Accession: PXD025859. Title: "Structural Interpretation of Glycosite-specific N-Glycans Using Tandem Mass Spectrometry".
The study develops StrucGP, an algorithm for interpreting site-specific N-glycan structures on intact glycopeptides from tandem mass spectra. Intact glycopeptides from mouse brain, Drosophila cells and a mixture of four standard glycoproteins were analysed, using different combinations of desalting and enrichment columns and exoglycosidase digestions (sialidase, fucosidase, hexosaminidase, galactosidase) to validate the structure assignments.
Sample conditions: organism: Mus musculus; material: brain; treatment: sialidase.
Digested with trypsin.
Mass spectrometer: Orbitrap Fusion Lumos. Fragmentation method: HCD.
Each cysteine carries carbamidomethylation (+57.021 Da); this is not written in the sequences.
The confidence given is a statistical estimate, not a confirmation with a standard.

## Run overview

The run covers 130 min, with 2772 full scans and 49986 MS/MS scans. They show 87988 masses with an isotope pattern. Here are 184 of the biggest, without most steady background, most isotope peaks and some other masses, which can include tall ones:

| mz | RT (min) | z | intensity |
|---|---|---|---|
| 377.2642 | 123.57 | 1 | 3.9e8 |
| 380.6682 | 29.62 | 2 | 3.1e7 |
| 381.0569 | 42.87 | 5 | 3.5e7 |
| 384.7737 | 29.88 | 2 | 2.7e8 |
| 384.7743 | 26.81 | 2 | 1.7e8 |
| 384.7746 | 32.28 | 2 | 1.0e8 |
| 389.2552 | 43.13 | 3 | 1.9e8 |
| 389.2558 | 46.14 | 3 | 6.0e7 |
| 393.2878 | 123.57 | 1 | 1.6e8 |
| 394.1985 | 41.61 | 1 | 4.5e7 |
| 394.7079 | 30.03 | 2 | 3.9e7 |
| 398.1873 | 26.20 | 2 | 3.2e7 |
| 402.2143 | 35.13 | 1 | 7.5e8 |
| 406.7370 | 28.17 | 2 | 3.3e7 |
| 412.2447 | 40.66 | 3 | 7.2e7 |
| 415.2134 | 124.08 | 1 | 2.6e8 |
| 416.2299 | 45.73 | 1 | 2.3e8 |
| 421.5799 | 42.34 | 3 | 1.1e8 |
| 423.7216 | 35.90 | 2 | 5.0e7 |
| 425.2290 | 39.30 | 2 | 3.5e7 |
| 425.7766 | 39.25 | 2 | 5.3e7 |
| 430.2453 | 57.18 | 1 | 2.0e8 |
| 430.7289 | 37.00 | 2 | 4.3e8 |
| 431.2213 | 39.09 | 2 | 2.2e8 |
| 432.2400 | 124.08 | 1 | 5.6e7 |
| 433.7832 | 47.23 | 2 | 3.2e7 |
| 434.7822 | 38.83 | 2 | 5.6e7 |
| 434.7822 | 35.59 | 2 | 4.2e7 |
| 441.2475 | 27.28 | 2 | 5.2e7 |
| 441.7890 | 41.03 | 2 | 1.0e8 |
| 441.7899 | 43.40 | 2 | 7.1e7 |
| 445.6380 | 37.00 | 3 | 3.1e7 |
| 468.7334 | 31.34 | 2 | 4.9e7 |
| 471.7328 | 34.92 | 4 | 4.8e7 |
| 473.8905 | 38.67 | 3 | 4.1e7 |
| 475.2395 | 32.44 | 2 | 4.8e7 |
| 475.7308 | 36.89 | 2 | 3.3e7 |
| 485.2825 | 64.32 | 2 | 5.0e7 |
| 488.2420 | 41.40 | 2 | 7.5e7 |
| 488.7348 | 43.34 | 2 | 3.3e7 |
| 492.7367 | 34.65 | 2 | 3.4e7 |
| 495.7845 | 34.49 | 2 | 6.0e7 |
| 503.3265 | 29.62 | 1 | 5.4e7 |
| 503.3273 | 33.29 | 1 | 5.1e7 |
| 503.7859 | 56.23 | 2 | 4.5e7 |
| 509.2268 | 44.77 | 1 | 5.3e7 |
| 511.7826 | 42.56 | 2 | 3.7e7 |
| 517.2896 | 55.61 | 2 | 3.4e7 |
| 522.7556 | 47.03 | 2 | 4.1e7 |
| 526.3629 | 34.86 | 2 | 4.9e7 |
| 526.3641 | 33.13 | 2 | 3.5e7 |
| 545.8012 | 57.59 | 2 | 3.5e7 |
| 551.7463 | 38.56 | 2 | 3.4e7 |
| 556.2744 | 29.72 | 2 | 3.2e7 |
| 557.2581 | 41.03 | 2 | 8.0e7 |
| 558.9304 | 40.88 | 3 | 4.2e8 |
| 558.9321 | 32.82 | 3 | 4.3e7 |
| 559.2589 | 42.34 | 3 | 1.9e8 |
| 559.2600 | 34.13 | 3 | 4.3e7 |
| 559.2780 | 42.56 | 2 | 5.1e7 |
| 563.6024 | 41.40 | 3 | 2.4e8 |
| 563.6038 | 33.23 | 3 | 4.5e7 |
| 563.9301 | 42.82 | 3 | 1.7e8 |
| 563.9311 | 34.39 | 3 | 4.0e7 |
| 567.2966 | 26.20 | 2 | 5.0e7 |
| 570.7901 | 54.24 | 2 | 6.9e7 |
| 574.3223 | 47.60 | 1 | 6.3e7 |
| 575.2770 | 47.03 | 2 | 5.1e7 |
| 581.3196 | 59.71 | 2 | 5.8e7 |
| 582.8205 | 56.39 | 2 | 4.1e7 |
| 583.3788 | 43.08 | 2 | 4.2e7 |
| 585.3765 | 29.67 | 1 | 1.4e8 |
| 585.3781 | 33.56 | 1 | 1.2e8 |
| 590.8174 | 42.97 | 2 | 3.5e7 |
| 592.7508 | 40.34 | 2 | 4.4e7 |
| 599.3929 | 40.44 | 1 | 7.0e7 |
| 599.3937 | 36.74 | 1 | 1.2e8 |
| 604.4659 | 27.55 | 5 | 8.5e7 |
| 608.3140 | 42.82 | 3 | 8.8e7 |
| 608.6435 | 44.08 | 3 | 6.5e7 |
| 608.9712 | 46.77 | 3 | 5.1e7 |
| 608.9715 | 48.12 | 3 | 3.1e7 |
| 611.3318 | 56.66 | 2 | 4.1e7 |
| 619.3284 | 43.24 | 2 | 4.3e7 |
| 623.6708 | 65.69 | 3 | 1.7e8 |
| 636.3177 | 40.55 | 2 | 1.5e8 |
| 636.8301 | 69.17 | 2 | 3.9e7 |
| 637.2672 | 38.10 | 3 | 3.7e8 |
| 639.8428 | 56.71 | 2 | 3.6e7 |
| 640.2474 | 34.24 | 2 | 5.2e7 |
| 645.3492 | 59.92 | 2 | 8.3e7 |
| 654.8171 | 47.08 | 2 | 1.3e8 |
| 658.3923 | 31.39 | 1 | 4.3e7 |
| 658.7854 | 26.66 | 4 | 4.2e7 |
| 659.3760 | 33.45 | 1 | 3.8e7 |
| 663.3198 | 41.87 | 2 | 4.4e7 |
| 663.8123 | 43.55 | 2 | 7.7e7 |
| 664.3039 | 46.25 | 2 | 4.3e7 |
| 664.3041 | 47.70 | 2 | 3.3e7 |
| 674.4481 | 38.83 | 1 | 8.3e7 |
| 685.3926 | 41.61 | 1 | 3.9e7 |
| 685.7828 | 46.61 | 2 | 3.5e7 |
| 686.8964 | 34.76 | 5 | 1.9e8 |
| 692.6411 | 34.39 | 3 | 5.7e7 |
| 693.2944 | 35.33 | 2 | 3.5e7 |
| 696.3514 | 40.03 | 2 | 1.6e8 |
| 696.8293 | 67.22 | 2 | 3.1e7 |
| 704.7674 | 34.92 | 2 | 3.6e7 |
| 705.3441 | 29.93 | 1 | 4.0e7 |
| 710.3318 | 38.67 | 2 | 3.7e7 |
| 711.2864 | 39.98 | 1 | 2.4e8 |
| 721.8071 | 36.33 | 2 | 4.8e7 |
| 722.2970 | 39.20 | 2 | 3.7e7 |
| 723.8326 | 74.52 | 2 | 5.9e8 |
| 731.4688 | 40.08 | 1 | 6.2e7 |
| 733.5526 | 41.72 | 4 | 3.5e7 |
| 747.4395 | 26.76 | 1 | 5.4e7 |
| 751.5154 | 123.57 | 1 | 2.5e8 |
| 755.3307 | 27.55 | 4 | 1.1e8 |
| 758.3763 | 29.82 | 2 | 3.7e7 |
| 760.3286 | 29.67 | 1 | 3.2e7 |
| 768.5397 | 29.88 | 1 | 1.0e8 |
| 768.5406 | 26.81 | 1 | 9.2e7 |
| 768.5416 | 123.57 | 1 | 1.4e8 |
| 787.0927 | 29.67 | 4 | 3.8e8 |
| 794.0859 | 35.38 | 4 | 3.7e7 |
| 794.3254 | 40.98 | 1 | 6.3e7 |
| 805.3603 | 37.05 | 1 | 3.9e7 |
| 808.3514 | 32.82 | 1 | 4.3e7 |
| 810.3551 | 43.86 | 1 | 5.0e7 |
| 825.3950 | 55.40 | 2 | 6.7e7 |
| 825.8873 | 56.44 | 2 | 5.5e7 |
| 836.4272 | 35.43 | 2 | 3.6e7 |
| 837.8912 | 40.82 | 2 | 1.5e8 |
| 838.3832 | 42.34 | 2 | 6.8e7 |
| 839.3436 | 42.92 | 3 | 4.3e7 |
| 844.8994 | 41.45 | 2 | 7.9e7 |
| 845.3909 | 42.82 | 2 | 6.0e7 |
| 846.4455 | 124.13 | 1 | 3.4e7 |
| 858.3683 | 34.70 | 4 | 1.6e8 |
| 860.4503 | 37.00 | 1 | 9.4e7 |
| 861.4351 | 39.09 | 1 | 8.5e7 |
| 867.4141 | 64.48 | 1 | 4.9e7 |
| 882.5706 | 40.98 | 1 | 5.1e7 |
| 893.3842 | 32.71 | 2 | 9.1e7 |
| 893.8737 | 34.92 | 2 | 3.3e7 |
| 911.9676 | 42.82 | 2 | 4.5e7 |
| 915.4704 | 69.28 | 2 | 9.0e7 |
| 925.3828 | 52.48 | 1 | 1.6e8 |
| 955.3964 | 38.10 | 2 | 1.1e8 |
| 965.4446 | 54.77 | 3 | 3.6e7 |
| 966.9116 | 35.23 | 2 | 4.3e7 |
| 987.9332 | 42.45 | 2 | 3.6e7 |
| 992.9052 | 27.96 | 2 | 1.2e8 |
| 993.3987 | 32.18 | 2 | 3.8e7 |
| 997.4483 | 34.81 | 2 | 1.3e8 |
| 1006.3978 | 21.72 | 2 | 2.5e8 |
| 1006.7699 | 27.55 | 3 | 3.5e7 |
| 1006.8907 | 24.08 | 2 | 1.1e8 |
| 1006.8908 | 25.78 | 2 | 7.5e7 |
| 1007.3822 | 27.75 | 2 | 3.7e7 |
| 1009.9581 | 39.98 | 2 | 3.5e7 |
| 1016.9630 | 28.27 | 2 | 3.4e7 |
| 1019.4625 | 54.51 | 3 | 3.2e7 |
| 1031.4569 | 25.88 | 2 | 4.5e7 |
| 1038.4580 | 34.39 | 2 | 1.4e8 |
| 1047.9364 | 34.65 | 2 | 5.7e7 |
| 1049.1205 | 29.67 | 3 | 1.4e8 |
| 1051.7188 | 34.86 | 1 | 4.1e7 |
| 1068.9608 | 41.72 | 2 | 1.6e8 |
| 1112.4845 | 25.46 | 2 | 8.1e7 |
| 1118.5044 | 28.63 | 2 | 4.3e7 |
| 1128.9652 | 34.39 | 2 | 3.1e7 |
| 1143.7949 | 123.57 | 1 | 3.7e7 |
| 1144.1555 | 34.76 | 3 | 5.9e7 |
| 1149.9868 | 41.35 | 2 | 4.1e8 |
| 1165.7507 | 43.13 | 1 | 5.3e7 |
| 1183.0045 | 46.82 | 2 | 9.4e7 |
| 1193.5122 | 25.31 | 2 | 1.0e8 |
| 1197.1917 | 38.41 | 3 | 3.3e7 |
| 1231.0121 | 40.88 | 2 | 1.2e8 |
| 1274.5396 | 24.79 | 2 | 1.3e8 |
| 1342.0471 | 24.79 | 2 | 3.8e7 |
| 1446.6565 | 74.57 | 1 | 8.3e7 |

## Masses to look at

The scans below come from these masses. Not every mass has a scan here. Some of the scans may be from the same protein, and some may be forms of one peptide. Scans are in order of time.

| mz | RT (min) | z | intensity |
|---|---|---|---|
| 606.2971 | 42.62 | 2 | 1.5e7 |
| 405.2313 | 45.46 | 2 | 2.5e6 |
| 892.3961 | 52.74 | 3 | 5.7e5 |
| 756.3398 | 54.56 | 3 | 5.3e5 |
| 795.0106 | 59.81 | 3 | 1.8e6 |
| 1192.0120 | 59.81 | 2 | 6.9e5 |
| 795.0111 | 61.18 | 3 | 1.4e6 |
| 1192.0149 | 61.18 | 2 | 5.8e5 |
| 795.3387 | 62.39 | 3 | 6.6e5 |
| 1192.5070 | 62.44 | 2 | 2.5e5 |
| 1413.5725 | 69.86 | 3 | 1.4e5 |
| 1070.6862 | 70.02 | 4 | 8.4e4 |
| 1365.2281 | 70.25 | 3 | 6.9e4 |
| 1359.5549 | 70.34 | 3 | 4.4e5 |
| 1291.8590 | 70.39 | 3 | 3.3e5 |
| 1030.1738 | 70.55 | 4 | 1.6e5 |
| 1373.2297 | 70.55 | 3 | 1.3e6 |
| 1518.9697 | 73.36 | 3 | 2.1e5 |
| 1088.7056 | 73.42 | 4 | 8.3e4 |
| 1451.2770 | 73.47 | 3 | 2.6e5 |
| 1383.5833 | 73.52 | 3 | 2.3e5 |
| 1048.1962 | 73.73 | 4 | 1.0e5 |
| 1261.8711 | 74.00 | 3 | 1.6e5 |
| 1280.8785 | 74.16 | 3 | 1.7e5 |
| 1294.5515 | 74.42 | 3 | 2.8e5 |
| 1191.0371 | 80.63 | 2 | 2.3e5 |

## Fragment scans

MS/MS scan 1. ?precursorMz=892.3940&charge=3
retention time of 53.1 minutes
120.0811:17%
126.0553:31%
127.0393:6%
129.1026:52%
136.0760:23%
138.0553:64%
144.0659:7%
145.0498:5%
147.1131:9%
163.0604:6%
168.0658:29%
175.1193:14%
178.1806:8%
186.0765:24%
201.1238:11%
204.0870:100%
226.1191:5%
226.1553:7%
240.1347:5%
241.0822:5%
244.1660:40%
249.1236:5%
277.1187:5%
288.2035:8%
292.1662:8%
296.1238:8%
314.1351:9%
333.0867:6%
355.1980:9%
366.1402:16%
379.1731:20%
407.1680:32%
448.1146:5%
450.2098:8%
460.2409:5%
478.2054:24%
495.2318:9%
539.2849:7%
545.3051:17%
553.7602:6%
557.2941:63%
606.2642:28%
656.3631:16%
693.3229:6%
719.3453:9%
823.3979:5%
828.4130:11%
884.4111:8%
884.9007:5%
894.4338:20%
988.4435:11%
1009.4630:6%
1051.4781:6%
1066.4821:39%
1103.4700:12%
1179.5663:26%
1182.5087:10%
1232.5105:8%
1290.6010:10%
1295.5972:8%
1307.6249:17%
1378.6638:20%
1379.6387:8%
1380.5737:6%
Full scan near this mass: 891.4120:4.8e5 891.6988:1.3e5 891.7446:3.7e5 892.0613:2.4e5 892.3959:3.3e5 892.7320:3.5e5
Marked peaks: 147.1131: y1, 244.1660: y2, 460.2409: y4, 557.2941: y5, 656.3631: y6, 828.4130: y8, 988.4435: y9, 1103.4700: y10, 1232.5105: y11, 292.1662: b2, 693.3229: b6, 1051.4781: b9, 1182.5087: b10, 1295.5972: b11, 129.1026: y1-H2O, 226.1553: y2-H2O, 355.1980: y3-H2O, 539.2849: y5-H2O, 296.1238: PSE-H2O internal, 314.1351: PSE internal, 333.0867: DCG internal, 448.1146: DCGN[+0.9840] internal, 120.0811: immonium F, 136.0760: immonium Y
Potential peptides:
- YKDSAQKDDMIFEDCGN[+0.9840]VPSEPK as its M+1 isotope (80%)

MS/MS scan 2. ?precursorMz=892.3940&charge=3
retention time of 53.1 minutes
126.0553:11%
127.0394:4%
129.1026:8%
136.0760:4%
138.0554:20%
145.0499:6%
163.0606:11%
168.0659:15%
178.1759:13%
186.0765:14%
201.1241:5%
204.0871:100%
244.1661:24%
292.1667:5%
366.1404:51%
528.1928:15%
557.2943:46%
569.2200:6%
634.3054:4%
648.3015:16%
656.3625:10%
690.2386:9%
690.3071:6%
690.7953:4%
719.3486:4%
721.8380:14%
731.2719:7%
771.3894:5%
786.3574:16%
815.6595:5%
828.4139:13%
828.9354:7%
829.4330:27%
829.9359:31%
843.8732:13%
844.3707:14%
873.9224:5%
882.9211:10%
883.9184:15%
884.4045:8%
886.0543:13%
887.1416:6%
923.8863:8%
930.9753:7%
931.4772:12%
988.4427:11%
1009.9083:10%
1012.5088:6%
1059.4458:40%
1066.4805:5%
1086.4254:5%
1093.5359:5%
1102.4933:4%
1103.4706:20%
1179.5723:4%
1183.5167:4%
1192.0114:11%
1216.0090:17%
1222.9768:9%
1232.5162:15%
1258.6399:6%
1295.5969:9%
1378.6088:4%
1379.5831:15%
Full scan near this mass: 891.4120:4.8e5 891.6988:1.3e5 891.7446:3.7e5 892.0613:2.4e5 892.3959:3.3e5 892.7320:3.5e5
Marked peaks: 244.1661: y2, 557.2943: y5, 656.3625: y6, 771.3894: y7, 828.4139: y8, 988.4427: y9, 1103.4706: y10, 1232.5162: y11, 1379.5831: y12, 1192.0114: y21++, 292.1667: b2, 1295.5969: b11, 648.3015: b11++, 721.8380: b12++, 786.3574: b13++, 843.8732: b14++, 923.8863: b15++, 1009.9083: b17++, 1059.4458: b18++, 1216.0090: b21++, 129.1026: y1-H2O, 886.0543: prec-H2O+++, 136.0760: immonium Y, 844.3707: b14++ M+1
Potential peptides:
- YKDSAQKDDMIFEDCGN[+0.9840]VPSEPK as its M+1 isotope (90%)

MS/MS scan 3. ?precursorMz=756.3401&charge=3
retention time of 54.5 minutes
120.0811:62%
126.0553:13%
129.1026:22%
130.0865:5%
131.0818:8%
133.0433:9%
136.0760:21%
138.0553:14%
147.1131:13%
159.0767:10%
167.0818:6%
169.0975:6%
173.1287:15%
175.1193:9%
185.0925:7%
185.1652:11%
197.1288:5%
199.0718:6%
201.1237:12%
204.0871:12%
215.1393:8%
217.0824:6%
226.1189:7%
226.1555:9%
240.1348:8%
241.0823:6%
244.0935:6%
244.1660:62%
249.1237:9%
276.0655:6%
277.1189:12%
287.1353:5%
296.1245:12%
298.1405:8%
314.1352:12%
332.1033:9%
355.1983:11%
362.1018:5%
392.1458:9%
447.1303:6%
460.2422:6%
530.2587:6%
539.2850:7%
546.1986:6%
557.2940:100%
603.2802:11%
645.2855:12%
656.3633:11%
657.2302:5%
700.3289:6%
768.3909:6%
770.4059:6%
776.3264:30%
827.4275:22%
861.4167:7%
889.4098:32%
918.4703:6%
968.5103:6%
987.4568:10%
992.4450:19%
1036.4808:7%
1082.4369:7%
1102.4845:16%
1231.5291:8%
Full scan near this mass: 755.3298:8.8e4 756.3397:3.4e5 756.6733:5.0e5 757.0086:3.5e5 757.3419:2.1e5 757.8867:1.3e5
Marked peaks: 147.1131: y1, 244.1660: y2, 460.2422: y4, 557.2940: y5, 656.3633: y6, 770.4059: y7, 827.4275: y8, 987.4568: y9, 1102.4845: y10, 1231.5291: y11, 159.0767: b2, 287.1353: b3, 530.2587: b5, 645.2855: b6, 776.3264: b7, 889.4098: b8, 1036.4808: b9, 129.1026: y1-H2O, 130.0865: y1-NH3, 226.1555: y2-H2O, 355.1983: y3-H2O, 539.2850: y5-H2O, 131.0818: a2, 861.4167: a8, 167.0818: PS-H2O internal, 185.0925: PS internal, 197.1288: VP internal, 199.0718: SE-H2O internal, 217.0824: SE internal, 249.1237: FE-CO internal, 276.0655: DC internal, 277.1189: FE internal, 296.1245: PSE-H2O internal, 314.1352: PSE internal, 332.1033: CGN internal, 362.1018: DDM internal, 392.1458: FED internal, 447.1303: DCGN internal, 120.0811: immonium F, 133.0433: immonium C(cam)
Potential peptides:
- SAQKDDMIFEDCGNVPSEPK (99%)

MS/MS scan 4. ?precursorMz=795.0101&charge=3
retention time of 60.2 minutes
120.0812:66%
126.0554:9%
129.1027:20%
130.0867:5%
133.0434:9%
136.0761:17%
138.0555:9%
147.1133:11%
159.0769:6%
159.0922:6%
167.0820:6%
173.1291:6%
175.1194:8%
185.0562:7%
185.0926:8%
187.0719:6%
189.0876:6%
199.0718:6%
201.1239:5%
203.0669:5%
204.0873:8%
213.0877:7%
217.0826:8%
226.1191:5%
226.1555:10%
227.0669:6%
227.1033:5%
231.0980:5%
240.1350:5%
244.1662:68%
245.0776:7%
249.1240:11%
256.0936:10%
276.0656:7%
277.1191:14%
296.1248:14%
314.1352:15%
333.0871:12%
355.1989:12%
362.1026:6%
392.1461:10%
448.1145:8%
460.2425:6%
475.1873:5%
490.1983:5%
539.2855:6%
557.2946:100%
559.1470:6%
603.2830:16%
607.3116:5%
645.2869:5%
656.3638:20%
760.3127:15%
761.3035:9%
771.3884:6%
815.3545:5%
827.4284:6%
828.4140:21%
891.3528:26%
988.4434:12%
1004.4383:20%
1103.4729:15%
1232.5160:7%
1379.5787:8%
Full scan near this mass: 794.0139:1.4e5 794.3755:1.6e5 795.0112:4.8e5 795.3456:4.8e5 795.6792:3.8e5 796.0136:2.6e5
Relative to scan 3, the neutral mass is about 116.01 Da heavier. Shared peaks include scan 3's y1, y2, y4, y5 and y6. Shifted by that mass: that scan's y9 to 1103.4729 (y10 here).
Marked peaks: 147.1133: y1, 244.1662: y2, 460.2425: y4, 557.2946: y5, 656.3638: y6, 771.3884: y7, 828.4140: y8, 988.4434: y9, 1103.4729: y10, 1232.5160: y11, 1379.5787: y12, 203.0669: b2, 645.2869: b6, 760.3127: b7, 891.3528: b8, 1004.4383: b9, 129.1027: y1-H2O, 130.0867: y1-NH3, 226.1555: y2-H2O, 355.1989: y3-H2O, 539.2855: y5-H2O, 185.0562: b2-H2O, 256.0936: b3-H2O, 159.0769: SA internal, 167.0820: PS-H2O internal, 185.0926: PS internal, 189.0876: SE-CO internal, 199.0718: SE-H2O internal, 217.0826: SE internal, 227.0669: ED-H2O internal, 227.1033: EP internal, 245.0776: ED internal, 249.1240: FE-CO internal, 276.0656: DC internal, 277.1191: FE internal, 296.1248: PSE-H2O internal, 314.1352: PSE internal, 333.0871: DCG internal, 362.1026: DDM internal, 392.1461: FED internal, 448.1145: DCGN[+0.9840] internal, 475.1873: DDMI internal, 490.1983: KDDM internal, 120.0812: immonium F, 133.0434: immonium C(cam)
Potential peptides:
- DSAQKDDMIFEDCGN[+0.9840]VPSEPK (99%)

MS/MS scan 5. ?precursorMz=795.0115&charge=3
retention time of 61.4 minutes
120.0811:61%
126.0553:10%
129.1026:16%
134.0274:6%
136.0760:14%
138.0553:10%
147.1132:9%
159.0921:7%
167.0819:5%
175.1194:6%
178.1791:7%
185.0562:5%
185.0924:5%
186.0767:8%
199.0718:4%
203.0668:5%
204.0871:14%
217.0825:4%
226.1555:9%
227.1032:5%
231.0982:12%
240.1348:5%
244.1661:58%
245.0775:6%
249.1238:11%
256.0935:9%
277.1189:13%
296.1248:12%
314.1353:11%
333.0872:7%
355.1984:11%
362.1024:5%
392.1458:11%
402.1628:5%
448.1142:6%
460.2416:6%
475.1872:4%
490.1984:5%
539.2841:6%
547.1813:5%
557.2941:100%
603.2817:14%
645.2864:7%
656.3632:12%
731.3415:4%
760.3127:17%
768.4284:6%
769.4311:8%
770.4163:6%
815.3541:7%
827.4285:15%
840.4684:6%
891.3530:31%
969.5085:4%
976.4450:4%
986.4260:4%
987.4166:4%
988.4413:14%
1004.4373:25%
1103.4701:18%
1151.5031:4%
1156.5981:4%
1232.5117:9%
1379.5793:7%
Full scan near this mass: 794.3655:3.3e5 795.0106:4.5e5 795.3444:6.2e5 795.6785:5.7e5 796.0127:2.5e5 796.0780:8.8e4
Same precursor as scan 4. Recurring here: that scan's y2, y4, y5, y6, y9, y10, y11 and y12.
Marked peaks: 147.1132: y1, 244.1661: y2, 460.2416: y4, 557.2941: y5, 656.3632: y6, 988.4413: y9, 1103.4701: y10, 1232.5117: y11, 1379.5793: y12, 203.0668: b2, 402.1628: b4, 645.2864: b6, 760.3127: b7, 891.3530: b8, 1004.4373: b9, 1151.5031: b10, 129.1026: y1-H2O, 226.1555: y2-H2O, 355.1984: y3-H2O, 539.2841: y5-H2O, 185.0562: b2-H2O, 256.0935: b3-H2O, 986.4260: b9-H2O, 987.4166: b9-NH3, 976.4450: a9, 167.0819: PS-H2O internal, 185.0924: PS internal, 199.0718: SE-H2O internal, 217.0825: SE internal, 227.1032: EP internal, 245.0775: ED internal, 249.1238: FE-CO internal, 277.1189: FE internal, 296.1248: PSE-H2O internal, 314.1353: PSE internal, 333.0872: DCG internal, 362.1024: DDM internal, 392.1458: FED internal, 448.1142: DCGN[+0.9840] internal, 475.1872: DDMI internal, 490.1984: KDDM internal, 120.0811: immonium F
Potential peptides:
- DSAQKDDMIFEDCGN[+0.9840]VPSEPK (90%)

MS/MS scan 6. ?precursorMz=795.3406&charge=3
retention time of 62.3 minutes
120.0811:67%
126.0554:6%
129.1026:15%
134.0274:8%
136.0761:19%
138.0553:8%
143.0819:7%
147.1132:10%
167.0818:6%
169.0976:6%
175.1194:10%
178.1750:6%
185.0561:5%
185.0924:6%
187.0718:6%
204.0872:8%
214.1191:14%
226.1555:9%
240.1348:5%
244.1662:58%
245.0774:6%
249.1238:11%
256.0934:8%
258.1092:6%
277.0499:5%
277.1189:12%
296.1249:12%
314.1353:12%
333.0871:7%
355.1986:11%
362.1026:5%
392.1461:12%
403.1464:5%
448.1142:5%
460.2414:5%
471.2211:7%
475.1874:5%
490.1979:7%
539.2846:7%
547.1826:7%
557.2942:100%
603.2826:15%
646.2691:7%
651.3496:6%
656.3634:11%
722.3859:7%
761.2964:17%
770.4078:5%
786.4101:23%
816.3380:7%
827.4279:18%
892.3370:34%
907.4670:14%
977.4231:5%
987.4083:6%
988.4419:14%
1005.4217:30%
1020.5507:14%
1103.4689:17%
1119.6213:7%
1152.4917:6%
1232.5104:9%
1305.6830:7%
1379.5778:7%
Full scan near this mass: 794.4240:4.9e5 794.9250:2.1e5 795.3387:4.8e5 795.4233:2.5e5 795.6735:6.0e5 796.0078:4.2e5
Against scan 5, this peptide measures about 0.99 Da heavier. Recurring here: that scan's y2, y4, y5, y6, y9, y10, y11 and y12. Moved by the same mass: that scan's b4 to 403.1464, b6 to 646.2691, b7 to 761.2964, b8 to 892.3370, b9 to 1005.4217.
Marked peaks: 147.1132: y1, 244.1662: y2, 460.2414: y4, 557.2942: y5, 656.3634: y6, 988.4419: y9, 1103.4689: y10, 1232.5104: y11, 1379.5778: y12, 403.1464: b4, 646.2691: b6, 761.2964: b7, 892.3370: b8, 1005.4217: b9, 1152.4917: b10, 129.1026: y1-H2O, 226.1555: y2-H2O, 355.1986: y3-H2O, 539.2846: y5-H2O, 185.0561: b2-H2O, 256.0934: b3-H2O, 987.4083: b9-H2O, 977.4231: a9, 167.0818: PS-H2O internal, 185.0924: PS internal, 245.0774: ED internal, 249.1238: FE-CO internal, 277.1189: FE internal, 296.1249: PSE-H2O internal, 314.1353: PSE internal, 333.0871: DCG internal, 362.1026: DDM internal, 392.1461: FED internal, 448.1142: DCGN[+0.9840] internal, 475.1874: DDMI internal, 490.1979: KDDM internal, 120.0811: immonium F
Potential peptides:
- DSAQ[+0.9840]KDDMIFEDCGN[+0.9840]VPSEPK (98%)

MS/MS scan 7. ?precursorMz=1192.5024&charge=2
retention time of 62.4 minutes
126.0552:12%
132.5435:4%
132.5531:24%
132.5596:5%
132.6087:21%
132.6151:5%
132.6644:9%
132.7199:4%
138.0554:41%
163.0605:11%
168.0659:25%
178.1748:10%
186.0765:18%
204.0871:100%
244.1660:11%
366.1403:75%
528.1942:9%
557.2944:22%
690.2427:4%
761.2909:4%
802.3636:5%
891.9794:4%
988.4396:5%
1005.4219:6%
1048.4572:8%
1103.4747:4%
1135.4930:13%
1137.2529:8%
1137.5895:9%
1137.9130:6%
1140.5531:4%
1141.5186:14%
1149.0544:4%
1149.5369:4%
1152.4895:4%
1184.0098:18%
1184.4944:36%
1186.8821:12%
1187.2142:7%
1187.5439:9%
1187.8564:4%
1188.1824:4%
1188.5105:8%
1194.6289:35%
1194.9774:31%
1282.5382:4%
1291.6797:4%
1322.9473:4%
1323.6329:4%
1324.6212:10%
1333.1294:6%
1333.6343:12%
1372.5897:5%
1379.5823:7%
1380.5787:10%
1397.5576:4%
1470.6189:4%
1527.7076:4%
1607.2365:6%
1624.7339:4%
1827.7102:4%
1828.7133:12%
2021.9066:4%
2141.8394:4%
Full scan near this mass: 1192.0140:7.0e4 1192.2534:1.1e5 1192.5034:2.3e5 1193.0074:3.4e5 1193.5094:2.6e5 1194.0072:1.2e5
The same neutral mass as scan 6, in a different charge state and at about the same time. Recurring here: that scan's b7, b9, b10, y2, y5, y9, y10 and y12.
Marked peaks: 244.1660: y2, 557.2944: y5, 988.4396: y9, 1103.4747: y10, 1379.5823: y12, 761.2909: b7, 1005.4219: b9, 1152.4895: b10, 1827.7102: b16, 1380.5787: y12 M+1
Potential peptides:
- DSAQ[+0.9840]KDDMIFEDCGN[+0.9840]VPSEPK (50%)

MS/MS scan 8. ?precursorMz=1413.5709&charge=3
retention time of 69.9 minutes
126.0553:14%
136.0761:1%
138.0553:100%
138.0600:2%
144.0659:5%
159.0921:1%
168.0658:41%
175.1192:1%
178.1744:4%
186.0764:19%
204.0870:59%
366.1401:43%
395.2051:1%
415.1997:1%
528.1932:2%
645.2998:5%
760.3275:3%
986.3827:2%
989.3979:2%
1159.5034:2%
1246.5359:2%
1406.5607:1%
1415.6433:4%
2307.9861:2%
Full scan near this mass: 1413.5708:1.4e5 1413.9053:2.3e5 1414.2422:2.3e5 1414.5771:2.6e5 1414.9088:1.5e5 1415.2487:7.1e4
Marked peaks: no ion series assigned
Potential peptides: no confident match

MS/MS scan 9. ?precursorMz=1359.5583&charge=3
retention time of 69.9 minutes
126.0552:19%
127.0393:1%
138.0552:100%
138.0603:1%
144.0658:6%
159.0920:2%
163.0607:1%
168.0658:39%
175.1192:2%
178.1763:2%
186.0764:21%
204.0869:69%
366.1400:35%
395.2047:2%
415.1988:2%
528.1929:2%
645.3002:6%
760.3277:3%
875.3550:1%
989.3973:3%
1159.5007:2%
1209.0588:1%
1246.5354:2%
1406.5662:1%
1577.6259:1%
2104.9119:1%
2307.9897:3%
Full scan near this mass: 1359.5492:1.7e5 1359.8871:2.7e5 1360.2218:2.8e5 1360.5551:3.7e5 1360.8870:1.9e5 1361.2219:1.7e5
Marked peaks: 175.1192: y1, 395.2047: y3, 645.3002: y5, 760.3277: y6, 875.3550: y7, 989.3973: y8, 1159.5007: y10, 1246.5354: y11, 1406.5662: y12, 1577.6259: y14, 415.1988: b3, 138.0552: HexNAc fragment, 144.0658: HexNAc fragment, 168.0658: HexNAc-2H2O, 186.0764: HexNAc-H2O, 204.0869: HexNAc, 366.1400: HexHexNAc, 528.1929: Hex2HexNAc, 2104.9119: Y0, 2307.9897: Y1, 159.0920: immonium W
Potential peptides:
- LDWLGNCSGLNDDSYGYR with an N-glycan of about 1972 Da, composition not settled (90%)

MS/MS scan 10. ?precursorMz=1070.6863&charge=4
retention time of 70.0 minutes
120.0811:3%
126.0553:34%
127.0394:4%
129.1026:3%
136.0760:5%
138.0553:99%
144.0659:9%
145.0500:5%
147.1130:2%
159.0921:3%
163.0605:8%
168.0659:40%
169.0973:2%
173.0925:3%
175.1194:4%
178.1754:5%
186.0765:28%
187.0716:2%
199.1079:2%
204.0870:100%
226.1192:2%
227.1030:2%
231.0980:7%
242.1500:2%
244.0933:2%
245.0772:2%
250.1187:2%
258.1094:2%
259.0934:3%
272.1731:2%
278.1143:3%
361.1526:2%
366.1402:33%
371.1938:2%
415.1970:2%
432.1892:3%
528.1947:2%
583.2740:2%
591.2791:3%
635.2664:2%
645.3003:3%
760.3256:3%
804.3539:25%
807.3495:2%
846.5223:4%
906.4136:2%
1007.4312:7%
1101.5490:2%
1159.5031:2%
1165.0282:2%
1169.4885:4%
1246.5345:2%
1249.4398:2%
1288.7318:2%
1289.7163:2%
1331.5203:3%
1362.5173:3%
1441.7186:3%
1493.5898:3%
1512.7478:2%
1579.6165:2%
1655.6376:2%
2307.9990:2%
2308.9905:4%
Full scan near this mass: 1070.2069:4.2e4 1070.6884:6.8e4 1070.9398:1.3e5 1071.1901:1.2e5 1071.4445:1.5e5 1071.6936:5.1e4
Marked peaks: no ion series assigned
Potential peptides: unassigned

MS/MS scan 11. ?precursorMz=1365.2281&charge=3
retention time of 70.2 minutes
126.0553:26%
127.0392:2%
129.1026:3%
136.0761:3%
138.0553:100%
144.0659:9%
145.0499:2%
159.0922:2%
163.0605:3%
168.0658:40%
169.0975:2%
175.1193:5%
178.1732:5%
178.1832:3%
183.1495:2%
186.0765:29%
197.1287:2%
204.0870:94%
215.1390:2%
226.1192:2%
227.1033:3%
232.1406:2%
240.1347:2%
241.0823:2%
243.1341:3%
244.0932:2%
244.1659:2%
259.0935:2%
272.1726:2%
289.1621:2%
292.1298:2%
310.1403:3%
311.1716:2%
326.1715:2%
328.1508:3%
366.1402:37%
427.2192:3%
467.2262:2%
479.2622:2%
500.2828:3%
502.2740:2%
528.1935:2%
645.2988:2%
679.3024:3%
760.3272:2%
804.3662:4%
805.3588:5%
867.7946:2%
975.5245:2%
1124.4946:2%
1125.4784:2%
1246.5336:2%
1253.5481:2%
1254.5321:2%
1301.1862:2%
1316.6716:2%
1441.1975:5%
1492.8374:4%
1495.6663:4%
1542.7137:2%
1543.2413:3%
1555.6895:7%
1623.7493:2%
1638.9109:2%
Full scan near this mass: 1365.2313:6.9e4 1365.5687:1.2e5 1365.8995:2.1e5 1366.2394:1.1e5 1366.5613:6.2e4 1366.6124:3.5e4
Marked peaks: no ion series assigned
Potential peptides: no confident match

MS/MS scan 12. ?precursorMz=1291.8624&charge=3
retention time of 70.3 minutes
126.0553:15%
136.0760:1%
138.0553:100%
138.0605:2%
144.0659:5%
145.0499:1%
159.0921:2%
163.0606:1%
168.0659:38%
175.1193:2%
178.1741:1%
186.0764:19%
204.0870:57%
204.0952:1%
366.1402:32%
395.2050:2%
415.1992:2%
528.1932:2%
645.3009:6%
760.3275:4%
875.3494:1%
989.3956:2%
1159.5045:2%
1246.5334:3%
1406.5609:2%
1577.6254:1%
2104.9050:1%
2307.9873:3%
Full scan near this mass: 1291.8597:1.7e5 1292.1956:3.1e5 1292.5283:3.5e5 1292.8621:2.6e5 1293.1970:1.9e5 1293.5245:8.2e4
Marked peaks: 175.1193: y1, 395.2050: y3, 645.3009: y5, 760.3275: y6, 875.3494: y7, 989.3956: y8, 1159.5045: y10, 1246.5334: y11, 1406.5609: y12, 1577.6254: y14, 415.1992: b3, 138.0553: HexNAc fragment, 144.0659: HexNAc fragment, 168.0659: HexNAc-2H2O, 186.0764: HexNAc-H2O, 204.0870: HexNAc, 366.1402: HexHexNAc, 528.1932: Hex2HexNAc, 2104.9050: Y0, 2307.9873: Y1, 136.0760: immonium Y, 159.0921: immonium W
Potential peptides:
- LDWLGNCSGLNDDSYGYR with an N-glycan of about 1769 Da, composition not settled (90%)

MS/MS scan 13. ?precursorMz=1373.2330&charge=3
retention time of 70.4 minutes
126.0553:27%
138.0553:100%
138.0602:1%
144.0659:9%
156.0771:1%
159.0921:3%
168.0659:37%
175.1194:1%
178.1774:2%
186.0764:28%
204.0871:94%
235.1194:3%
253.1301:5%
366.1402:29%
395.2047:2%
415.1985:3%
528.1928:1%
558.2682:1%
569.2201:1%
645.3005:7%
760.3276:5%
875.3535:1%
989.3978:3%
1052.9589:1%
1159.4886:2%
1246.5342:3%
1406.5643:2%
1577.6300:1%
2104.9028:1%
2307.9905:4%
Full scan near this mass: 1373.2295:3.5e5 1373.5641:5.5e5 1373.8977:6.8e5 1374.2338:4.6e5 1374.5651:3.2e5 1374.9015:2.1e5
Marked peaks: 175.1194: y1, 395.2047: y3, 558.2682: y4, 645.3005: y5, 760.3276: y6, 875.3535: y7, 989.3978: y8, 1246.5342: y11, 1406.5643: y12, 1577.6300: y14, 415.1985: b3, 138.0553: HexNAc fragment, 144.0659: HexNAc fragment, 168.0659: HexNAc-2H2O, 186.0764: HexNAc-H2O, 204.0871: HexNAc, 366.1402: HexHexNAc, 528.1928: Hex2HexNAc, 1052.9589: Y0++, 2104.9028: Y0, 2307.9905: Y1, 159.0921: immonium W
Potential peptides:
- LDWLGNCSGLNDDSYGYR, glycosylated (about 2013 Da of glycan, composition uncertain) (90%)

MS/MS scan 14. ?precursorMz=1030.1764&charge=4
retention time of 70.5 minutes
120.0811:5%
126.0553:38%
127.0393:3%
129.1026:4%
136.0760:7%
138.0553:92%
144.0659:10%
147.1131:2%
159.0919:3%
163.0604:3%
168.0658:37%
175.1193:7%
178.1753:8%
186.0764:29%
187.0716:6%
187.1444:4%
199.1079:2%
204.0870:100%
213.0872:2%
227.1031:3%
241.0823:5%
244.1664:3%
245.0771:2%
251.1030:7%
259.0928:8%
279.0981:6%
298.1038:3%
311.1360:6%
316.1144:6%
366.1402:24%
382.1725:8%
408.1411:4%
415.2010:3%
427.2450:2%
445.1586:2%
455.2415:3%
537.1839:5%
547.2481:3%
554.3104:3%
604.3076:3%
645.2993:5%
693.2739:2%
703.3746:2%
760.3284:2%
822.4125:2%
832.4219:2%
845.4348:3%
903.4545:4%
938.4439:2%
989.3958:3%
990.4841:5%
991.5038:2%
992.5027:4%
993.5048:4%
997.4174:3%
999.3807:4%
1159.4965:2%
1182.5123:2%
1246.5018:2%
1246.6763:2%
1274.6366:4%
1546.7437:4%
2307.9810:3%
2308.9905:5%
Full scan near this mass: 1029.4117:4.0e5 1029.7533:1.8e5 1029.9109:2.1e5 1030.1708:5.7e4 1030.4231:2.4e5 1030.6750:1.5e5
Marked peaks: no ion series assigned
Potential peptides: unknown

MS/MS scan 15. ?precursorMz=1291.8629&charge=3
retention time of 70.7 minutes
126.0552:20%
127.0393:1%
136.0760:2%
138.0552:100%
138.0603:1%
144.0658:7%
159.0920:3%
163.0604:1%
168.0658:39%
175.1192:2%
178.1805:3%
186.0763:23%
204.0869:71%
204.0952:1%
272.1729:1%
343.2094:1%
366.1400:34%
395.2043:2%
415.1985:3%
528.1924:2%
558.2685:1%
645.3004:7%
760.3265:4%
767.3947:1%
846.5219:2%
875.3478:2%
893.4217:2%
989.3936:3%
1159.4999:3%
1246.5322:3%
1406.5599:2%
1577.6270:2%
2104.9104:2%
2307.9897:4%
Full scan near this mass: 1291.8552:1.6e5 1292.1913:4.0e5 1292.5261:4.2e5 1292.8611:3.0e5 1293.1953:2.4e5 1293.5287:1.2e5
Marked peaks: 175.1192: y1, 395.2043: y3, 558.2685: y4, 645.3004: y5, 760.3265: y6, 875.3478: y7, 989.3936: y8, 1159.4999: y10, 1246.5322: y11, 1406.5599: y12, 1577.6270: y14, 415.1985: b3, 138.0552: HexNAc fragment, 144.0658: HexNAc fragment, 168.0658: HexNAc-2H2O, 186.0763: HexNAc-H2O, 204.0869: HexNAc, 366.1400: HexHexNAc, 528.1924: Hex2HexNAc, 2104.9104: Y0, 2307.9897: Y1, 136.0760: immonium Y, 159.0920: immonium W
Potential peptides:
- LDWLGNCSGLNDDSYGYR plus an N-glycan near 1769 Da; its composition is open (90%)

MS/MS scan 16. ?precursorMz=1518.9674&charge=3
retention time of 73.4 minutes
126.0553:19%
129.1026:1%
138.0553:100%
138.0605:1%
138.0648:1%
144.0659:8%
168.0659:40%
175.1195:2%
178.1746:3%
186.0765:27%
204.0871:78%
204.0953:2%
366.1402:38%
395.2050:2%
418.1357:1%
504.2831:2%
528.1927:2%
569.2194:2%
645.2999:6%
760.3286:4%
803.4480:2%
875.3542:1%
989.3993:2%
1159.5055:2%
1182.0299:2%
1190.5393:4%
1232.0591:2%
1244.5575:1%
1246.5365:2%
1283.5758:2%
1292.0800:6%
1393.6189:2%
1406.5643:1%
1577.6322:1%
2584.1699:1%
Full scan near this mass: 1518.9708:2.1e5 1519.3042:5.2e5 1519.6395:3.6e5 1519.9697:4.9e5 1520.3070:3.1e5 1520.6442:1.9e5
Marked peaks: 175.1195: y1, 395.2050: y3, 645.2999: y5, 760.3286: y6, 875.3542: y7, 989.3993: y8, 1159.5055: y10, 1246.5365: y11, 1406.5643: y12, 1577.6322: y14, 504.2831: b4, 803.4480: b6, 138.0553: HexNAc fragment, 144.0659: HexNAc fragment, 168.0659: HexNAc-2H2O, 186.0765: HexNAc-H2O, 204.0871: HexNAc, 366.1402: HexHexNAc, 528.1927: Hex2HexNAc, 1190.5393: Y0++, 1292.0800: Y1++, 1393.6189: Y2++
Potential peptides:
- FKLDWLGNCSGLNDDSYGYR carrying about 2175 Da of N-glycan of unsettled composition (90%)

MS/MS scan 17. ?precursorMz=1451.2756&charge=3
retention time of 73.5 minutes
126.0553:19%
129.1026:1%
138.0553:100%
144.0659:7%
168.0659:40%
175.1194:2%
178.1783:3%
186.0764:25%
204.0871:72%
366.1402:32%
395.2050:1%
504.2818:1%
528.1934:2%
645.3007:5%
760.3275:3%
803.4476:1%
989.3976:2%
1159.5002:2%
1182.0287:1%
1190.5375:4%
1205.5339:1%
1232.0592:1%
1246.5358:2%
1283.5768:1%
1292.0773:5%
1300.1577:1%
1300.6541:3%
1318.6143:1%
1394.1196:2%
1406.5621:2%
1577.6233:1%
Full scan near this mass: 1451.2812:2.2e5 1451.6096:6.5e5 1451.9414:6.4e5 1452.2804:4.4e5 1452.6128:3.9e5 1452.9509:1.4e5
Marked peaks: 175.1194: y1, 395.2050: y3, 645.3007: y5, 760.3275: y6, 989.3976: y8, 1159.5002: y10, 1246.5358: y11, 1406.5621: y12, 1577.6233: y14, 504.2818: b4, 803.4476: b6, 138.0553: HexNAc fragment, 144.0659: HexNAc fragment, 168.0659: HexNAc-2H2O, 186.0764: HexNAc-H2O, 204.0871: HexNAc, 366.1402: HexHexNAc, 528.1934: Hex2HexNAc, 1190.5375: Y0++, 1292.0773: Y1++
Potential peptides:
- FKLDWLGNCSGLNDDSYGYR, glycosylated (about 1972 Da of glycan, composition uncertain) (90%)

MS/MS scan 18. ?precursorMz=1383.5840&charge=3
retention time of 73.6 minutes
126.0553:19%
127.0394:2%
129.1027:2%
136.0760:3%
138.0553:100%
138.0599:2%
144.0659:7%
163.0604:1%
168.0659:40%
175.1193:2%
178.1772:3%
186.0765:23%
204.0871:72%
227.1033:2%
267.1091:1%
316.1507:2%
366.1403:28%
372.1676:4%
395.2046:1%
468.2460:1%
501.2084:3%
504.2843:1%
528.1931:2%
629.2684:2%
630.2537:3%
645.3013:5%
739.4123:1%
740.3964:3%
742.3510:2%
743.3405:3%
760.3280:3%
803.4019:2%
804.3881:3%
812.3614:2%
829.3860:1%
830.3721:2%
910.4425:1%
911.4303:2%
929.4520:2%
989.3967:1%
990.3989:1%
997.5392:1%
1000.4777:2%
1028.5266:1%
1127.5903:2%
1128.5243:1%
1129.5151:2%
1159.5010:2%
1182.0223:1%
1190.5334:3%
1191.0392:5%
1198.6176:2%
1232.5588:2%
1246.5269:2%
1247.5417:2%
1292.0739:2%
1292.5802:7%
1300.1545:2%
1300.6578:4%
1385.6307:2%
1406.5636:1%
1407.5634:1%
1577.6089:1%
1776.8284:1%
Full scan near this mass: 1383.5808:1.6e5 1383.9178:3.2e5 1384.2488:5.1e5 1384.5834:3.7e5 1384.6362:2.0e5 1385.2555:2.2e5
Marked peaks: 175.1193: y1, 395.2046: y3, 645.3013: y5, 760.3280: y6, 989.3967: y8, 1159.5010: y10, 1246.5269: y11, 1406.5636: y12, 504.2843: b4, 138.0553: HexNAc fragment, 144.0659: HexNAc fragment, 168.0659: HexNAc-2H2O, 186.0765: HexNAc-H2O, 204.0871: HexNAc, 366.1403: HexHexNAc, 528.1931: Hex2HexNAc, 1190.5334: Y0++, 1292.0739: Y1++, 136.0760: immonium Y, 990.3989: y8 M+1, 1191.0392: Y0++ M+1, 1407.5634: y12 M+1
Potential peptides:
- FKLDWLGNCSGLNDDSYGYR, glycosylated (about 1769 Da of glycan, composition uncertain) (90%)

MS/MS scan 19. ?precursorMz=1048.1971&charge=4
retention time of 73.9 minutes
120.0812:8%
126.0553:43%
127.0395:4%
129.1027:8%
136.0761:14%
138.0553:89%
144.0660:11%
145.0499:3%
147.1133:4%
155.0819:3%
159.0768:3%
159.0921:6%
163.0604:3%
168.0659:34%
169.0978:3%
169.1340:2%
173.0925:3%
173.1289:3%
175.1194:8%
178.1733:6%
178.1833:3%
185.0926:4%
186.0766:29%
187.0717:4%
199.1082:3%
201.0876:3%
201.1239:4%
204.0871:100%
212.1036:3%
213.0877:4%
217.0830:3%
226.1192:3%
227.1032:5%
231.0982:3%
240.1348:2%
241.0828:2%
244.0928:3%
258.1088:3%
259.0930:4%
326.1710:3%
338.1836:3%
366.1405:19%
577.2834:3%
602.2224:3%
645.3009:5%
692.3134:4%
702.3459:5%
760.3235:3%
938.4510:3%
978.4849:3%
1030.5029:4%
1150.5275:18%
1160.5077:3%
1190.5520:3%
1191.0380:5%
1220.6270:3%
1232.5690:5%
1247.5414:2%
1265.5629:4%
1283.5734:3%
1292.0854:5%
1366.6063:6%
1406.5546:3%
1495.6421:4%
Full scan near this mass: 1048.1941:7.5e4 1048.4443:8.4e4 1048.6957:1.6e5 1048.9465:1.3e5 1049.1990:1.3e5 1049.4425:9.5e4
Marked peaks: no ion series assigned
Potential peptides: no reliable match

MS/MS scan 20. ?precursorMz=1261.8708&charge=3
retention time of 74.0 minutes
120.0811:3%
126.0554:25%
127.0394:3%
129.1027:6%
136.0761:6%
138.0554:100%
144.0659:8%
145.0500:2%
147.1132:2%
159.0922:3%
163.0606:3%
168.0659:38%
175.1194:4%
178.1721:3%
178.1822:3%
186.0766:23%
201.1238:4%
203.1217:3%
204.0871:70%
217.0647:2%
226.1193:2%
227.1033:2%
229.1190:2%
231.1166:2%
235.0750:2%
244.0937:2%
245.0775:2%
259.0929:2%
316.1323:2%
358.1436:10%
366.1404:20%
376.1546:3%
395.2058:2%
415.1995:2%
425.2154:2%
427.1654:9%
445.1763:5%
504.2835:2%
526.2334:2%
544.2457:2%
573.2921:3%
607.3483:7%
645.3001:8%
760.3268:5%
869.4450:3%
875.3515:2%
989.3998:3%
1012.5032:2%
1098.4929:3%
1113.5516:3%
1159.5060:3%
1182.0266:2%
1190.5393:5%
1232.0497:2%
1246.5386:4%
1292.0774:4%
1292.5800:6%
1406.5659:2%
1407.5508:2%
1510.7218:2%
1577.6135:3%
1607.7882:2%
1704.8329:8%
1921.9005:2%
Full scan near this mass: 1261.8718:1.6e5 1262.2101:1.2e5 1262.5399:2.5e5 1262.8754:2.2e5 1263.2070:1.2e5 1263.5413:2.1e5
Marked peaks: 175.1194: y1, 395.2058: y3, 645.3001: y5, 760.3268: y6, 875.3515: y7, 989.3998: y8, 1159.5060: y10, 1246.5386: y11, 1406.5659: y12, 504.2835: b4, 138.0554: HexNAc fragment, 144.0659: HexNAc fragment, 168.0659: HexNAc-2H2O, 186.0766: HexNAc-H2O, 204.0871: HexNAc, 366.1404: HexHexNAc, 1190.5393: Y0++, 1292.0774: Y1++, 201.1238: LD-CO internal, 229.1190: LD internal, 415.1995: LDW internal, 120.0811: immonium F, 136.0761: immonium Y, 159.0922: immonium W, 1292.5800: Y1++ M+1
Potential peptides:
- FKLDWLGNCSGLNDDSYGYR plus an N-glycan near 1404 Da; its composition is open (90%)

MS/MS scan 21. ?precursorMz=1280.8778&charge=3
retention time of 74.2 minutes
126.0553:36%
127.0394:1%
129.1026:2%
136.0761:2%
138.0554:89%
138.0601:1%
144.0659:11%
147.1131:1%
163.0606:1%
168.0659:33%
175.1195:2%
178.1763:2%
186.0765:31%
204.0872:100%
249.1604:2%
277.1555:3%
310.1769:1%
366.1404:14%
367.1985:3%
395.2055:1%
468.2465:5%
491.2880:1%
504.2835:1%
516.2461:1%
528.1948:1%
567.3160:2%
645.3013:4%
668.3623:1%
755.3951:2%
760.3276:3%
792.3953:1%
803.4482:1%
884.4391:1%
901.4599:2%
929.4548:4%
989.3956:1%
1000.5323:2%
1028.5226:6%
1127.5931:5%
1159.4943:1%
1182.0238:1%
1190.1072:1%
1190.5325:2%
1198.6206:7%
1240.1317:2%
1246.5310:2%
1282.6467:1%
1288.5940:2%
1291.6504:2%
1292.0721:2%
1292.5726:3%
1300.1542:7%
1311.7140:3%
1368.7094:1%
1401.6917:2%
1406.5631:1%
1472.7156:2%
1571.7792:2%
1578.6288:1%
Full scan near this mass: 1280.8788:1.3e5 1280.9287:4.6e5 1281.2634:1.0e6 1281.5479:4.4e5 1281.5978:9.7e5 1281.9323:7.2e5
Marked peaks: 175.1195: y1, 395.2055: y3, 645.3013: y5, 760.3276: y6, 989.3956: y8, 1159.4943: y10, 1246.5310: y11, 1406.5631: y12, 504.2835: b4, 803.4482: b6, 138.0554: HexNAc fragment, 144.0659: HexNAc fragment, 168.0659: HexNAc-2H2O, 186.0765: HexNAc-H2O, 204.0872: HexNAc, 366.1404: HexHexNAc, 528.1948: Hex2HexNAc, 1190.5325: Y0++, 1292.0721: Y1++, 136.0761: immonium Y, 1292.5726: Y1++ M+1
Potential peptides:
- FKLDWLGN[+1460.5288]CSGLNDDSYGYR (90%)

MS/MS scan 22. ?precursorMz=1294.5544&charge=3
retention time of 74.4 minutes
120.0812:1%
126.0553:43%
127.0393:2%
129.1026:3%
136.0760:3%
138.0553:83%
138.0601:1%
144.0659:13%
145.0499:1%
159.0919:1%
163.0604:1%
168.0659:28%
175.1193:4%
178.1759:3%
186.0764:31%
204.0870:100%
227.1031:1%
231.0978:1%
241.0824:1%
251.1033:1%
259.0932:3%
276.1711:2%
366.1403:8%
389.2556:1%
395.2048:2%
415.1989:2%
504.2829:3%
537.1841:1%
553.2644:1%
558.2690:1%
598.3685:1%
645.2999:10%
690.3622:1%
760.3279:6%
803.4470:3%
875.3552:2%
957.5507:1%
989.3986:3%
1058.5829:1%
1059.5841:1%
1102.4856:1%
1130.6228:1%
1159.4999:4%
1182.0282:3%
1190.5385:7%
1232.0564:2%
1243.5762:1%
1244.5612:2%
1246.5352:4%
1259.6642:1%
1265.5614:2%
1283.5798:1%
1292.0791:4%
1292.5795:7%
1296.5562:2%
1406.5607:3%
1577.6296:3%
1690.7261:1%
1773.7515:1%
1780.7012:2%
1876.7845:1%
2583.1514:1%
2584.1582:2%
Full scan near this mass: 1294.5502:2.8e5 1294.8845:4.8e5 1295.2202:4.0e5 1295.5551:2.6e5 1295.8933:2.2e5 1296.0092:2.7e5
Marked peaks: 175.1193: y1, 395.2048: y3, 558.2690: y4, 645.2999: y5, 760.3279: y6, 875.3552: y7, 989.3986: y8, 1102.4856: y9, 1159.4999: y10, 1246.5352: y11, 1406.5607: y12, 1577.6296: y14, 1690.7261: y15, 1876.7845: y16, 276.1711: b2, 389.2556: b3, 504.2829: b4, 690.3622: b5, 803.4470: b6, 138.0553: HexNAc fragment, 144.0659: HexNAc fragment, 168.0659: HexNAc-2H2O, 186.0764: HexNAc-H2O, 204.0870: HexNAc, 366.1403: HexHexNAc, 1190.5385: Y0++, 1292.0791: Y1++, 2583.1514: Y1, 251.1033: SY internal, 415.1989: LDW internal, 120.0812: immonium F, 136.0760: immonium Y, 159.0919: immonium W, 1292.5795: Y1++ M+1, 2584.1582: Y1 M+1
Potential peptides:
- FKLDWLGN[+1501.5553]CSGLNDDSYGYR (90%)

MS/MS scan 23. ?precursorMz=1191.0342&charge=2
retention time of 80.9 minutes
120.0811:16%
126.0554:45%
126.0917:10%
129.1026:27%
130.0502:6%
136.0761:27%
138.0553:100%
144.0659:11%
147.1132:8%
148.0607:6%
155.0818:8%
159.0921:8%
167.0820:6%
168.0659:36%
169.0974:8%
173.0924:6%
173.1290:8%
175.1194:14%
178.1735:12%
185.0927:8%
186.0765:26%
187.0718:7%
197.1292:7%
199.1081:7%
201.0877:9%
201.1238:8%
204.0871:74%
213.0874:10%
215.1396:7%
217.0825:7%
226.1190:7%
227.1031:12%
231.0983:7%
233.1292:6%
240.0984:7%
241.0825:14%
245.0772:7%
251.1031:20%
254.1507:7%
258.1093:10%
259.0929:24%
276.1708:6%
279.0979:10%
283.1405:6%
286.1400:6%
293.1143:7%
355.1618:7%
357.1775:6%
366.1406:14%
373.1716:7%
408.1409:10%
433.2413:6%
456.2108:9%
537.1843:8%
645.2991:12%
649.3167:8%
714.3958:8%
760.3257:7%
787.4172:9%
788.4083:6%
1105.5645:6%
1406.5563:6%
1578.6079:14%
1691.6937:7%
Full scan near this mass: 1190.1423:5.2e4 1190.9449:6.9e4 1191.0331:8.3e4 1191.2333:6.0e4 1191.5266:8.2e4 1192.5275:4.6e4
Marked peaks: 175.1194: y1, 645.2991: y5, 760.3257: y6, 1406.5563: y12, 1578.6079: y14, 1691.6937: y15, 276.1708: b2, 120.0811: immonium F, 136.0761: immonium Y, 159.0921: immonium W
Potential peptides:
- FKLDWLGN[+0.9840]CSGLNDDSYGYR (80%)
- FKLDWLGNCSGLN[+0.9840]DDSYGYR (5%)

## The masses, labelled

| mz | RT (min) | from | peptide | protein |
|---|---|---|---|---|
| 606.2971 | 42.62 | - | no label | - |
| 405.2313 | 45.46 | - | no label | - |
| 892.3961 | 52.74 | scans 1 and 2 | YKDSAQKDDMIFEDCGN[+0.9840]VPSEPK as its M+1 isotope | Atp1b1 |
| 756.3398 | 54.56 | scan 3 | SAQKDDMIFEDCGNVPSEPK | Atp1b1 |
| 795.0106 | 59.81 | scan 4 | DSAQKDDMIFEDCGN[+0.9840]VPSEPK | Atp1b1 |
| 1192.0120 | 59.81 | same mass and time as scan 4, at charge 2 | DSAQKDDMIFEDCGN[+0.9840]VPSEPK | Atp1b1 |
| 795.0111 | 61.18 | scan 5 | DSAQKDDMIFEDCGN[+0.9840]VPSEPK | Atp1b1 |
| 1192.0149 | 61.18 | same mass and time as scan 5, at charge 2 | DSAQKDDMIFEDCGN[+0.9840]VPSEPK | Atp1b1 |
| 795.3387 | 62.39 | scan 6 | DSAQ[+0.9840]KDDMIFEDCGN[+0.9840]VPSEPK | Atp1b1 |
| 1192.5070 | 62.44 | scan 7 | DSAQ[+0.9840]KDDMIFEDCGN[+0.9840]VPSEPK (uncertain) | Atp1b1, if the peptide is right |
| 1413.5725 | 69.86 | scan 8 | no label | - |
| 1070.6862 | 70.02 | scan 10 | no label | - |
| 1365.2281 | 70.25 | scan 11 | no label | - |
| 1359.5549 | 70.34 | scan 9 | LDWLGNCSGLNDDSYGYR with an N-glycan of about 1972 Da, composition not settled | Atp1b1 |
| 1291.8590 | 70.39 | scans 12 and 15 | LDWLGNCSGLNDDSYGYR with an N-glycan of about 1769 Da, composition not settled | Atp1b1 |
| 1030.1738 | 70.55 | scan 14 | no label | - |
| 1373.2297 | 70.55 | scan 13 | LDWLGNCSGLNDDSYGYR, glycosylated (about 2013 Da of glycan, composition uncertain) | Atp1b1 |
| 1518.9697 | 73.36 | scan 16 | FKLDWLGNCSGLNDDSYGYR carrying about 2175 Da of N-glycan of unsettled composition | Atp1b1 |
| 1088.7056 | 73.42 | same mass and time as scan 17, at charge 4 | FKLDWLGNCSGLNDDSYGYR plus an N-glycan near 1972 Da; its composition is open | Atp1b1 |
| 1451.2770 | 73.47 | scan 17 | FKLDWLGNCSGLNDDSYGYR carrying about 1972 Da of N-glycan of unsettled composition | Atp1b1 |
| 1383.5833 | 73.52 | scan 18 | FKLDWLGNCSGLNDDSYGYR plus an N-glycan near 1769 Da; its composition is open | Atp1b1 |
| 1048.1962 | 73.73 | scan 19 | no label | - |
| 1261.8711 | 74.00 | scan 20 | FKLDWLGNCSGLNDDSYGYR with an N-glycan of about 1404 Da, composition not settled | Atp1b1 |
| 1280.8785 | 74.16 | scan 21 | FKLDWLGN[+1460.5288]CSGLNDDSYGYR | Atp1b1 |
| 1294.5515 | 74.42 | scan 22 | FKLDWLGN[+1501.5553]CSGLNDDSYGYR | Atp1b1 |
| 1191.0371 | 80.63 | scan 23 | FKLDWLGN[+0.9840]CSGLNDDSYGYR (site uncertain) | Atp1b1 |

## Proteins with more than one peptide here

- Scans 2, 3, 4, 5, 6, 9, 12, 13, 15, 16, 17, 18, 20, 21, 22 and 23: 5 peptides of Sodium/potassium-transporting ATPase subunit beta-1 (Atp1b1, P14094). These scans cover residues 112-134 and 151-170 of its 304 residues. Scans 1 and 7 may belong here too.